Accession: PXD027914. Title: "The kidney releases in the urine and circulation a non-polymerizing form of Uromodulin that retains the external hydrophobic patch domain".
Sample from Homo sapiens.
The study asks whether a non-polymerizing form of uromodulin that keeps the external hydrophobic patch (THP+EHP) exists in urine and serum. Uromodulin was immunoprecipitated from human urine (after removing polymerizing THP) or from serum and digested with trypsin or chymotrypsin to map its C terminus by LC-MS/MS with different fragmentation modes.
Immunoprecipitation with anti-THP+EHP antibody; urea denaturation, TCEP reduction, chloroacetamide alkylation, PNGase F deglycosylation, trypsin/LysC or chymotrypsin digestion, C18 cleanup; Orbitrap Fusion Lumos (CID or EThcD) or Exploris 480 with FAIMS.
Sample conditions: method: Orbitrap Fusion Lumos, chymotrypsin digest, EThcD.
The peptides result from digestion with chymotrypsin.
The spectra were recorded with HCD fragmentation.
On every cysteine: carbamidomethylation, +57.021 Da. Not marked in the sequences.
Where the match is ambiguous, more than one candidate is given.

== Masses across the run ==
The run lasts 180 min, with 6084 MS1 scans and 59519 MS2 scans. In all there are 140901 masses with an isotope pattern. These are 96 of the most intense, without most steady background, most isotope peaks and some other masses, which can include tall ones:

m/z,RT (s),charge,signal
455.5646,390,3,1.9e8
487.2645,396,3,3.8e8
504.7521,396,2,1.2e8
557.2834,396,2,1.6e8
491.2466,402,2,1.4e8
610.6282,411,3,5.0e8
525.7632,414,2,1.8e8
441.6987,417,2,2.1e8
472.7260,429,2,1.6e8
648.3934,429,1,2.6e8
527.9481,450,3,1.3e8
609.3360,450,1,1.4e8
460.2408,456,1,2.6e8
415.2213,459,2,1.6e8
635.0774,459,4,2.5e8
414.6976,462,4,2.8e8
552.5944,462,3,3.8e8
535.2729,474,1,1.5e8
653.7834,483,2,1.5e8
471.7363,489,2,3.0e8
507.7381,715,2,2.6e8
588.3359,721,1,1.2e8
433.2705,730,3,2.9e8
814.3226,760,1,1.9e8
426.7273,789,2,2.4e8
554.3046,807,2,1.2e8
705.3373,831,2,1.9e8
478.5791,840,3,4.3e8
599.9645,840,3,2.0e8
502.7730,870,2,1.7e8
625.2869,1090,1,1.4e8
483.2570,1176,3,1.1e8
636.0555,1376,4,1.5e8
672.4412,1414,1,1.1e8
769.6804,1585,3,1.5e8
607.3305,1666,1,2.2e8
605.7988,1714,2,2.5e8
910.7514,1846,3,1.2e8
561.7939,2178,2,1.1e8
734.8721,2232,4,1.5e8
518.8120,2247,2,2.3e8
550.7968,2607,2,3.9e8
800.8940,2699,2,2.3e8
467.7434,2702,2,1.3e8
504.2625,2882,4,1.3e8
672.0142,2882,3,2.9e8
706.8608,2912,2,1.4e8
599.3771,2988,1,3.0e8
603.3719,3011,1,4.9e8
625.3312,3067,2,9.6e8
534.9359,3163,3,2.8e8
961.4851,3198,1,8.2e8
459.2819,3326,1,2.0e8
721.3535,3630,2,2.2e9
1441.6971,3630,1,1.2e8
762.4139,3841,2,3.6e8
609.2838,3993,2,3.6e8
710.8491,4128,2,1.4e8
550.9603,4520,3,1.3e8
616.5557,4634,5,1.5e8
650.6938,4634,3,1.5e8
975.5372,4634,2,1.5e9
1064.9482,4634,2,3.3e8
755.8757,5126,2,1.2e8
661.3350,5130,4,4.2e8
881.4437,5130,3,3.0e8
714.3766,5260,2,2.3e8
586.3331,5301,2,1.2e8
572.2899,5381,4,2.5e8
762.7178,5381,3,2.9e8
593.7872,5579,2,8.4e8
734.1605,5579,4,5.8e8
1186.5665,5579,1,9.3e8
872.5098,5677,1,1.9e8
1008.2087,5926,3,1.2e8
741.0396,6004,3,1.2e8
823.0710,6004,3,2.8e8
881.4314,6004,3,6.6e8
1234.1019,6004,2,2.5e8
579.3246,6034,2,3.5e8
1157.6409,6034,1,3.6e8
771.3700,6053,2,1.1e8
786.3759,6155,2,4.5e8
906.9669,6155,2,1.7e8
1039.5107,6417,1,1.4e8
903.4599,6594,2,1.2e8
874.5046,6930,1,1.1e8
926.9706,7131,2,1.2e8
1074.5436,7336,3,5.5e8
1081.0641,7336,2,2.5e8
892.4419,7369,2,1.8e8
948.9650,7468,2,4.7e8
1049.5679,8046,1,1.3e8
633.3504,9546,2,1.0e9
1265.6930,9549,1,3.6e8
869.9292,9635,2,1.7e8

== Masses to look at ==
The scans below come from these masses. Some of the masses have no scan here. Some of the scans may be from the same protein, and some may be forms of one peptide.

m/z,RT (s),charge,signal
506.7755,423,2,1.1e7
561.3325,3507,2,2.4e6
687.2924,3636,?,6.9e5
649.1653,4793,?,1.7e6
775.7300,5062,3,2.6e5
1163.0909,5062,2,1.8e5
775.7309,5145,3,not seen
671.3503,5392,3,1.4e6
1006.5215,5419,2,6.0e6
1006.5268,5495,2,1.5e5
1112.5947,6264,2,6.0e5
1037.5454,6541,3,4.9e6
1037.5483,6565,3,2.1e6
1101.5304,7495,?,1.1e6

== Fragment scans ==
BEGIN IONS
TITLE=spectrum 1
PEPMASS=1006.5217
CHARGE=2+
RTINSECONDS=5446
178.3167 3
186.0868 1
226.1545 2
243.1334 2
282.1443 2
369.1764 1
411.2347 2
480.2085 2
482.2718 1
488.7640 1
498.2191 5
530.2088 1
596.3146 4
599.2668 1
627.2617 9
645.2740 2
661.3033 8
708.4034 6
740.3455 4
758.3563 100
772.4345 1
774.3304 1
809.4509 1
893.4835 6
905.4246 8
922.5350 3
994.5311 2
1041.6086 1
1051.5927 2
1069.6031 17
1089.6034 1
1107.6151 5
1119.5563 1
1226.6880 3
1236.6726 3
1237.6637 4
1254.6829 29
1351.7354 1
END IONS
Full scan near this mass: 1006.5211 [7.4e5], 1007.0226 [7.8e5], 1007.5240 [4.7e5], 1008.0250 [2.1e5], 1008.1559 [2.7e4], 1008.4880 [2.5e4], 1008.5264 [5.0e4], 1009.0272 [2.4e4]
Leading candidate: GQPKANPTVTLFPPSSEEL (very strong)
Protein: Immunoglobulin lambda-1 light chain (P0DOX8) (or a close relative)
Peak annotations: [(186.09, "b2"), (226.15, "PK internal"), (243.13, "y2-18"), (282.14, "PPS internal"), (369.18, "PPSS internal"), (411.23, "b4"), (482.27, "b5"), (488.76, "b10-18^2+"), (498.22, "PPSSE internal"), (530.21, "PSSEE internal"), (596.31, "b6"), (627.26, "PPSSEE internal"), (661.30, "y6"), (740.35, "y7-18"), (758.36, "y7"), (893.48, "b9"), (905.42, "y8"), (994.53, "b10"), (1089.60, "b11-18"), (1107.62, "b11"), (1119.56, "y10"), (1226.69, "a12"), (1236.67, "b12-18"), (1237.66, "b12-17"), (1254.68, "b12"), (1351.74, "b13")]

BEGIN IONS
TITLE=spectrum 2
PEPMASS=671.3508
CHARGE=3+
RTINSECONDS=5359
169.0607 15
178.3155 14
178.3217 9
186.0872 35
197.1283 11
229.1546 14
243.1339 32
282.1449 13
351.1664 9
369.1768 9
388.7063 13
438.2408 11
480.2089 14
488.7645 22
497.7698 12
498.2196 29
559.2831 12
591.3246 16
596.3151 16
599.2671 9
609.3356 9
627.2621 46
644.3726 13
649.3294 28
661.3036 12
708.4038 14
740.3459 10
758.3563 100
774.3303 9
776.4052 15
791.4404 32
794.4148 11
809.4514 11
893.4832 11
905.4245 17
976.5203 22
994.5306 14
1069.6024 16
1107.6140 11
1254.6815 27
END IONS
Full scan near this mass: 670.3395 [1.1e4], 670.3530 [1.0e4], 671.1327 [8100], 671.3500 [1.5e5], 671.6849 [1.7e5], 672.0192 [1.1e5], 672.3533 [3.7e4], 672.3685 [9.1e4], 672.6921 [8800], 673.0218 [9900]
The same neutral mass as scan 1, at another charge. The peaks in common include scan 1's b6, b9, b10, b11, b12, y6, y7 and y8.
Leading candidate: GQPKANPTVTLFPPSSEEL (strong)
Protein: Immunoglobulin lambda-1 light chain (P0DOX8) (or a close relative)
Peak annotations: [(169.06, "b2-17"), (186.09, "b2"), (243.13, "y2-18"), (282.14, "PPS internal"), (369.18, "PPSS internal"), (388.71, "b8-18^2+"), (438.24, "b9-18^2+"), (488.76, "b10-18^2+"), (497.77, "b10^2+"), (498.22, "PPSSE internal"), (596.32, "b6"), (609.34, "PKANPT internal"), (627.26, "PPSSEE internal"), (661.30, "y6"), (740.35, "y7-18"), (758.36, "y7"), (776.41, "b8-18"), (794.41, "b8"), (893.48, "b9"), (905.42, "y8"), (976.52, "b10-18"), (994.53, "b10"), (1107.61, "b11"), (1254.68, "b12")]

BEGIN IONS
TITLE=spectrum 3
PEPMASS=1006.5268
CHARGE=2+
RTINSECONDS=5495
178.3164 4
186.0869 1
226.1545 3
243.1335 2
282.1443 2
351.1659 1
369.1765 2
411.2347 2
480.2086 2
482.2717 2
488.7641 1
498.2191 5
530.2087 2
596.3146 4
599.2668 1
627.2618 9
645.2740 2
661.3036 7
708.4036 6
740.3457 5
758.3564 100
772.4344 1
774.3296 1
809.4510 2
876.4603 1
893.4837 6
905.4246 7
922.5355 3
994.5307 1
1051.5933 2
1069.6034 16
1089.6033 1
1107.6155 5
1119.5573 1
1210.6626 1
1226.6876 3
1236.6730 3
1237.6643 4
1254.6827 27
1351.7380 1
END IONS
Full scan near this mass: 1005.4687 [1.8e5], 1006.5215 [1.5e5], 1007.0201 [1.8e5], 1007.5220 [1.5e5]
The same neutral mass as scan 2, in a different charge state, but 2 min later. Recurring here: that scan's b6, b9, b10, b11, b12, y6, y7 and y8.
Leading candidate: GQPKANPTVTLFPPSSEEL (strong)
Protein: Immunoglobulin lambda-1 light chain (P0DOX8) (or a close relative)
Peak annotations: [(186.09, "b2"), (226.15, "PK internal"), (243.13, "y2-18"), (282.14, "PPS internal"), (369.18, "PPSS internal"), (411.23, "b4"), (482.27, "b5"), (488.76, "b10-18^2+"), (498.22, "PPSSE internal"), (530.21, "PSSEE internal"), (596.31, "b6"), (627.26, "PPSSEE internal"), (661.30, "y6"), (740.35, "y7-18"), (758.36, "y7"), (893.48, "b9"), (905.42, "y8"), (994.53, "b10"), (1089.60, "b11-18"), (1107.62, "b11"), (1119.56, "y10"), (1226.69, "a12"), (1236.67, "b12-18"), (1237.66, "b12-17"), (1254.68, "b12"), (1351.74, "b13")]

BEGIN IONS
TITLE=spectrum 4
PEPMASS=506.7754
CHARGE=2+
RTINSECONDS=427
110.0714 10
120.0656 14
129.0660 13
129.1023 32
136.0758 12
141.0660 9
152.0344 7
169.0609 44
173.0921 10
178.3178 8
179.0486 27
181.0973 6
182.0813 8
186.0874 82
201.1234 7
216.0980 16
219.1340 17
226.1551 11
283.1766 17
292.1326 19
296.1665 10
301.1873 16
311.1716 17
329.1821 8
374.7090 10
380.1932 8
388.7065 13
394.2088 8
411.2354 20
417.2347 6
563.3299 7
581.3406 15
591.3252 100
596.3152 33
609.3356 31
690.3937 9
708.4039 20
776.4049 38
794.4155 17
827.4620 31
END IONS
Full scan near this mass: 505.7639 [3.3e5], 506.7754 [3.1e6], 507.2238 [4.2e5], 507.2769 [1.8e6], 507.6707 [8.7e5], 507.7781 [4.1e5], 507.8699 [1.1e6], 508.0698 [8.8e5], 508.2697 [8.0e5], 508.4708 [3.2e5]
Compared with scan 1, the neutral mass is about 999.49 Da lighter. Recurring here: scan 1's b2, b4 and b6. Shifted by that mass: that scan's y10 to 120.07 (y1 here).
Leading candidate: GQPKANPTVT (very strong)
Protein: Immunoglobulin lambda-1 light chain (P0DOX8) (or a close relative)
Peak annotations: [(120.07, "y1"), (169.06, "b2-17"), (186.09, "b2"), (201.12, "y2-18"), (219.13, "y2"), (226.16, "PK internal"), (388.71, "b8-18^2+"), (394.21, "b4-17"), (411.24, "b4"), (417.23, "y4"), (596.32, "b6"), (609.34, "PKANPT internal"), (776.40, "b8-18"), (794.42, "b8"), (827.46, "y8")]

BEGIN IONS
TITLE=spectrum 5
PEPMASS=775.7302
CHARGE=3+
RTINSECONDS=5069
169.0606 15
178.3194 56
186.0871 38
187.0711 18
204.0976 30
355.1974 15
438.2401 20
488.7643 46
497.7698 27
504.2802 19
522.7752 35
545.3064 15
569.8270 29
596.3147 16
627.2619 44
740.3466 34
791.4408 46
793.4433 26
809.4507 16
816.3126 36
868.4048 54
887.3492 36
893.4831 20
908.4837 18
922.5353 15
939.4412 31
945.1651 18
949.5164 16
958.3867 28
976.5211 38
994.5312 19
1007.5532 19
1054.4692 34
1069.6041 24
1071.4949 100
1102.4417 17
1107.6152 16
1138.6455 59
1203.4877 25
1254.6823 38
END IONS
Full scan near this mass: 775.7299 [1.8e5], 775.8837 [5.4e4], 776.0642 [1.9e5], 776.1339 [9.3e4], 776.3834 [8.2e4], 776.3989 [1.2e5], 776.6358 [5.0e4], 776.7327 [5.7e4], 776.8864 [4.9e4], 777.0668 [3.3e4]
Compared with scan 3, this peptide measures about 313.13 Da heavier. Recurring here: scan 3's b2, b6, b9, b10, b11 and b12. Moved by the same mass: that scan's y7 to 1071.49 (y10 here).
Leading candidate: GQPKANPTVTLFPPSSEELQAN (strong)
Protein: Immunoglobulin lambda-1 light chain (P0DOX8) (or a close relative)
Peak annotations: [(169.06, "b2-17"), (186.09, "b2"), (187.07, "y2-17"), (204.10, "y2"), (438.24, "b9-18^2+"), (488.76, "b10-18^2+"), (497.77, "b10^2+"), (545.31, "b11-18^2+"), (596.31, "b6"), (627.26, "PPSSEE internal"), (893.48, "b9"), (976.52, "b10-18"), (994.53, "b10"), (1054.47, "y10-17"), (1071.49, "y10"), (1107.62, "b11"), (1254.68, "b12")]

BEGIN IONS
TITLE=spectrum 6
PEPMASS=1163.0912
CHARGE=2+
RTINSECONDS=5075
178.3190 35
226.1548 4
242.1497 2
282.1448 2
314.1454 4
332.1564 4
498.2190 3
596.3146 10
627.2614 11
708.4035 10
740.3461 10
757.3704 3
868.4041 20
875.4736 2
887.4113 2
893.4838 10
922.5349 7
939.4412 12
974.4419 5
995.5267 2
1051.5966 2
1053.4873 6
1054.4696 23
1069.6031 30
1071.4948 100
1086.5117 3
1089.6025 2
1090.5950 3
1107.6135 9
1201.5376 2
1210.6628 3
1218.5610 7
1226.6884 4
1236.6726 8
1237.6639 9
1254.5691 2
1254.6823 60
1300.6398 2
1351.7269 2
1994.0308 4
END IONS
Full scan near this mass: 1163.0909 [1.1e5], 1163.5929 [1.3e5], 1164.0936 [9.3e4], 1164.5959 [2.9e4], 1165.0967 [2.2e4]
The same neutral mass as scan 5, at another charge and at about the same time. Recurring here: that scan's b6, b9, b11, b12 and y10.
Leading candidate: GQPKANPTVTLFPPSSEELQAN (strong)
Protein: Immunoglobulin lambda-1 light chain (P0DOX8) (or a close relative)
Peak annotations: [(226.15, "PK internal"), (242.15, "LQ internal"), (282.14, "PPS internal"), (314.15, "y3-18"), (332.16, "y3"), (498.22, "PPSSE internal"), (596.31, "b6"), (627.26, "PPSSEE internal"), (875.47, "b9-18"), (893.48, "b9"), (974.44, "y9"), (1053.49, "y10-18"), (1054.47, "y10-17"), (1071.49, "y10"), (1089.60, "b11-18"), (1090.60, "b11-17"), (1107.61, "b11"), (1201.54, "y11-17"), (1218.56, "y11"), (1226.69, "a12"), (1236.67, "b12-18"), (1237.66, "b12-17"), (1254.68, "b12"), (1351.73, "b13"), (1994.03, "b19")]

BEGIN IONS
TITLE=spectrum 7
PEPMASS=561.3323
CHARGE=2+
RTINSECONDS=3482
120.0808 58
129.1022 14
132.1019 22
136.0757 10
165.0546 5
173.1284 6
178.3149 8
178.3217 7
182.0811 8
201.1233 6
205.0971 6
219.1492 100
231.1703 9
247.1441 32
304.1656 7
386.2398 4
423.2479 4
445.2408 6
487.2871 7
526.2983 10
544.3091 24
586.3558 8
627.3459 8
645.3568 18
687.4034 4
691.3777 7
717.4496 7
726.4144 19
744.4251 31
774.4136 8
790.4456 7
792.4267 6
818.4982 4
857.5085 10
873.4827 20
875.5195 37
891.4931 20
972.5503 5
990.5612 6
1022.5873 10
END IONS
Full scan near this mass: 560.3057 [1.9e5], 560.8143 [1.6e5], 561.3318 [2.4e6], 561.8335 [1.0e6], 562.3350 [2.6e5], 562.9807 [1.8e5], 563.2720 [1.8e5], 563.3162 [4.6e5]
Leading candidate: VFGTGTKVTVL (very strong)
Protein: Immunoglobulin lambda-1 light chain (P0DOX8) (or a close relative)
Peak annotations: [(120.08, "F immonium"), (132.10, "y1"), (173.13, "VT-28 internal"), (201.12, "VT internal"), (205.10, "FG internal"), (219.15, "a2"), (231.17, "y2"), (247.14, "b2"), (304.17, "b3"), (386.24, "GTKV internal"), (691.38, "b7"), (717.45, "y7"), (790.45, "b8"), (818.50, "y8"), (857.51, "y9-18"), (873.48, "b9-18"), (875.52, "y9"), (891.49, "b9"), (972.55, "b10-18"), (990.56, "b10"), (1022.59, "y10")]

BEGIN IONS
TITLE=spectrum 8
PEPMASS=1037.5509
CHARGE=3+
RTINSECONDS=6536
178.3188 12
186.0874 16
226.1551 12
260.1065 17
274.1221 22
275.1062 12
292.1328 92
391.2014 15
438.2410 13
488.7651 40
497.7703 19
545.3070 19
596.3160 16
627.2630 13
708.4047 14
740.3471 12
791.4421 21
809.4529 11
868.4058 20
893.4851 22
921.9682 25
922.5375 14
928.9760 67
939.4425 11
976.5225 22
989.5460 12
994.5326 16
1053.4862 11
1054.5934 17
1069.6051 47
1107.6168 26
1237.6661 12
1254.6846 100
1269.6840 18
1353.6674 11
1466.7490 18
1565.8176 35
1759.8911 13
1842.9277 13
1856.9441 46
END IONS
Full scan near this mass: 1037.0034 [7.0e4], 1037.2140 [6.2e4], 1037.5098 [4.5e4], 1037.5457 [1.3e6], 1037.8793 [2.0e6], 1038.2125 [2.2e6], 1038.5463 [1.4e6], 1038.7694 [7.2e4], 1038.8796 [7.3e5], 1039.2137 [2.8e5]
Compared with scan 5, this peptide measures about 785.46 Da heavier. The peaks in common include that scan's b2, b6, b9, b10, b10^2+, b11 and b12. Moved by the same mass: that scan's y2 to 989.55 (y9 here), y10 to 1856.94 (y17 here).
Leading candidate: GQPKANPTVTLFPPSSEELQANKATLVCL (strong)
Protein: Immunoglobulin lambda-1 light chain (P0DOX8) (or a close relative)
Peak annotations: [(186.09, "b2"), (226.16, "PK internal"), (260.11, "VC internal"), (274.12, "y2-18"), (292.13, "y2"), (391.20, "y3"), (438.24, "b9-18^2+"), (488.77, "b10-18^2+"), (497.77, "b10^2+"), (545.31, "b11-18^2+"), (596.32, "b6"), (627.26, "PPSSEE internal"), (893.49, "b9"), (928.98, "y17^2+"), (976.52, "b10-18"), (989.55, "y9"), (994.53, "b10"), (1107.62, "b11"), (1237.67, "b12-17"), (1254.68, "b12"), (1759.89, "y16"), (1856.94, "y17")]

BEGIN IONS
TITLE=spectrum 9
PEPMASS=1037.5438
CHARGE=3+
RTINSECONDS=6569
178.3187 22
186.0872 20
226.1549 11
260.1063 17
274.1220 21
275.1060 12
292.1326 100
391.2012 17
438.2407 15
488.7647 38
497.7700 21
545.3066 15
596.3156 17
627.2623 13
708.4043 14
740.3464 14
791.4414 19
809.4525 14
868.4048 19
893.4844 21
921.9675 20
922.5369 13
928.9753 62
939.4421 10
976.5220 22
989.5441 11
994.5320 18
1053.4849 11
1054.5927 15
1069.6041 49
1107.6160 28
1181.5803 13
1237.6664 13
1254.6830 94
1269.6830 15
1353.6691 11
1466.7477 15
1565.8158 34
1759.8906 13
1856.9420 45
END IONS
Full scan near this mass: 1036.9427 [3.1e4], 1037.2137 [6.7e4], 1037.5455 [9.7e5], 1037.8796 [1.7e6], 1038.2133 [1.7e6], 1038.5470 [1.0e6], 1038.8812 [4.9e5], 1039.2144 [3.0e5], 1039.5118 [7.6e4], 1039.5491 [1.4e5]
Same precursor as scan 8. Recurring here: that scan's b11, b12, y2, y3, y9, y16, y17 and y17^2+.
Leading candidate: GQPKANPTVTLFPPSSEELQANKATLVCL (strong)
Protein: Immunoglobulin lambda-1 light chain (P0DOX8) (or a close relative)
Peak annotations: [(186.09, "b2"), (226.15, "PK internal"), (260.11, "VC internal"), (274.12, "y2-18"), (292.13, "y2"), (391.20, "y3"), (438.24, "b9-18^2+"), (488.76, "b10-18^2+"), (497.77, "b10^2+"), (545.31, "b11-18^2+"), (596.32, "b6"), (627.26, "PPSSEE internal"), (893.48, "b9"), (928.98, "y17^2+"), (976.52, "b10-18"), (989.54, "y9"), (994.53, "b10"), (1107.62, "b11"), (1237.67, "b12-17"), (1254.68, "b12"), (1759.89, "y16"), (1856.94, "y17")]

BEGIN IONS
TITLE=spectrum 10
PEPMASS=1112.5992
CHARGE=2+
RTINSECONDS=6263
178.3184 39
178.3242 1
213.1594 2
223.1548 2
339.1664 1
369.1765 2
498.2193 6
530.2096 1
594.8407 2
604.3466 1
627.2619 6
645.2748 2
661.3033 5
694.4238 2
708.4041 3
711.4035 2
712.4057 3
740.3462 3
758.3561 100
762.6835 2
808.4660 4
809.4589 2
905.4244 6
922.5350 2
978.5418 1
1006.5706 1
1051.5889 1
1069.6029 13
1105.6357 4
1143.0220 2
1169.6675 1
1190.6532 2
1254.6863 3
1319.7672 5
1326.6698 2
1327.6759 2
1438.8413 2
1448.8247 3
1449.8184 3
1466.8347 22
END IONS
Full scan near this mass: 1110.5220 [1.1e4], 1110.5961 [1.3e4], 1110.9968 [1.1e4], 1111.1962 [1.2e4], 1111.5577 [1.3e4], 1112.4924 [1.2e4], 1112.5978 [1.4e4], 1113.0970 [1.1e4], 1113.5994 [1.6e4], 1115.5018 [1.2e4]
Against scan 3, this peptide measures about 212.14 Da heavier. The peaks in common include that scan's y6, y7 and y8. Shifted by that mass: scan 3's b5 to 694.42 (b7 here), b6 to 808.47 (b8 here), b9 to 1105.64 (b11 here), b11 to 1319.77 (b13 here), b12 to 1466.83 (b14 here).
Leading candidate: VLGQPKANPTVTLFPPSSEEL (strong)
Protein: Immunoglobulin lambda-1 light chain (P0DOX8) (or a close relative)
Peak annotations: [(213.16, "b2"), (369.18, "PPSS internal"), (498.22, "PPSSE internal"), (530.21, "PSSEE internal"), (594.84, "b12-18^2+"), (627.26, "PPSSEE internal"), (661.30, "y6"), (694.42, "b7"), (740.35, "y7-18"), (758.36, "y7"), (808.47, "b8"), (905.42, "y8"), (1006.57, "b10"), (1105.64, "b11"), (1319.77, "b13"), (1438.84, "a14"), (1448.82, "b14-18"), (1449.82, "b14-17"), (1466.83, "b14")]

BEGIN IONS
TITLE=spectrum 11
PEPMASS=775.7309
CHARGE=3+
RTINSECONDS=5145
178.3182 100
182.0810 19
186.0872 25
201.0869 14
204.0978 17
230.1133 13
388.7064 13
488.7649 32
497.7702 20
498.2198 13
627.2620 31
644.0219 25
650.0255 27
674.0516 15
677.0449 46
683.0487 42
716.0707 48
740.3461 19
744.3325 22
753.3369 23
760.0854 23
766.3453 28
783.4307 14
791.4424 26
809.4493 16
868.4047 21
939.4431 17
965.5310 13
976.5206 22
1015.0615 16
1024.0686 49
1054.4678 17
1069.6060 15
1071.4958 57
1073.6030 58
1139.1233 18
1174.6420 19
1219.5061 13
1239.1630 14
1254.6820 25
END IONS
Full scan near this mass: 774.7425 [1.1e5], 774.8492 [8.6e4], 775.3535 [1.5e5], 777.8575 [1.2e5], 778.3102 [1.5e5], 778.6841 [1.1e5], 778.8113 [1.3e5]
The same precursor as scan 5. Recurring here: that scan's b2, b10^2+, b12, y2 and y10.
Leading candidate: GQPKANPTVTLFPPSSEELQAN (weak)
Protein: Immunoglobulin lambda-1 light chain (P0DOX8) (or a close relative), if the peptide is right
Peak annotations: [(186.09, "b2"), (204.10, "y2"), (388.71, "b8-18^2+"), (488.76, "b10-18^2+"), (497.77, "b10^2+"), (498.22, "PPSSE internal"), (627.26, "PPSSEE internal"), (976.52, "b10-18"), (1054.47, "y10-17"), (1071.50, "y10"), (1254.68, "b12")]

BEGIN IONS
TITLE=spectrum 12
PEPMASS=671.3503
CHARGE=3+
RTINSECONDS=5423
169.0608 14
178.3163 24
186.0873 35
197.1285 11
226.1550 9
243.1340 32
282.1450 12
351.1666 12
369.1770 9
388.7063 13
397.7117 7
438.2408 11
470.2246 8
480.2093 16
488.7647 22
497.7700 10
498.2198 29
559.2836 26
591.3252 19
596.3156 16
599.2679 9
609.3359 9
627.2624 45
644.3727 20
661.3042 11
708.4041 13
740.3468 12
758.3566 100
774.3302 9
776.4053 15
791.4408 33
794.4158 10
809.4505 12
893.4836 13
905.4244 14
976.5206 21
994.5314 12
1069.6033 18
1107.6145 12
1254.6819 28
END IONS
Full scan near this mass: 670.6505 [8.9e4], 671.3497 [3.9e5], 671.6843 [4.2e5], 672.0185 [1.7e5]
The same neutral mass as scan 1, at another charge and at about the same time. Shared peaks include scan 1's b6, b9, b10, b11, b12, y6, y7 and y8.
Leading candidate: GQPKANPTVTLFPPSSEEL (strong)
Protein: Immunoglobulin lambda-1 light chain (P0DOX8) (or a close relative)
Peak annotations: [(169.06, "b2-17"), (186.09, "b2"), (226.16, "PK internal"), (243.13, "y2-18"), (282.15, "PPS internal"), (369.18, "PPSS internal"), (388.71, "b8-18^2+"), (397.71, "b8^2+"), (438.24, "b9-18^2+"), (488.76, "b10-18^2+"), (497.77, "b10^2+"), (498.22, "PPSSE internal"), (596.32, "b6"), (609.34, "PKANPT internal"), (627.26, "PPSSEE internal"), (661.30, "y6"), (740.35, "y7-18"), (758.36, "y7"), (776.41, "b8-18"), (794.42, "b8"), (893.48, "b9"), (905.42, "y8"), (976.52, "b10-18"), (994.53, "b10"), (1107.61, "b11"), (1254.68, "b12")]

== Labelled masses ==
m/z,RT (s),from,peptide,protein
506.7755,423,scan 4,GQPKANPTVT,Immunoglobulin lambda-1 light chain (P0DOX8) (or a close relative)
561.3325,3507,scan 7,VFGTGTKVTVL,Immunoglobulin lambda-1 light chain (P0DOX8) (or a close relative)
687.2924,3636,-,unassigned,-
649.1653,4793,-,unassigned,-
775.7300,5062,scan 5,GQPKANPTVTLFPPSSEELQAN,Immunoglobulin lambda-1 light chain (P0DOX8) (or a close relative)
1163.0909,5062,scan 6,GQPKANPTVTLFPPSSEELQAN,Immunoglobulin lambda-1 light chain (P0DOX8) (or a close relative)
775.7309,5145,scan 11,GQPKANPTVTLFPPSSEELQAN (uncertain),"Immunoglobulin lambda-1 light chain (P0DOX8) (or a close relative), if the peptide is right"
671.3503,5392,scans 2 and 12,GQPKANPTVTLFPPSSEEL,Immunoglobulin lambda-1 light chain (P0DOX8) (or a close relative)
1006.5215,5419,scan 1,GQPKANPTVTLFPPSSEEL,Immunoglobulin lambda-1 light chain (P0DOX8) (or a close relative)
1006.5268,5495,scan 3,GQPKANPTVTLFPPSSEEL,Immunoglobulin lambda-1 light chain (P0DOX8) (or a close relative)
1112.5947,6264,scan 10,VLGQPKANPTVTLFPPSSEEL,Immunoglobulin lambda-1 light chain (P0DOX8) (or a close relative)
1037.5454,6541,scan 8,GQPKANPTVTLFPPSSEELQANKATLVCL,Immunoglobulin lambda-1 light chain (P0DOX8) (or a close relative)
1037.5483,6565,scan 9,GQPKANPTVTLFPPSSEELQANKATLVCL,Immunoglobulin lambda-1 light chain (P0DOX8) (or a close relative)
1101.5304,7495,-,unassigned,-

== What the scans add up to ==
- Scans 1, 2, 3, 4, 5, 6, 7, 8, 9, 10 and 12: 6 peptides of Immunoglobulin lambda-1 light chain (P0DOX8). These scans cover residues 100-139 of its 216 residues. Each could also come from a close relative. Scan 11 may belong here too.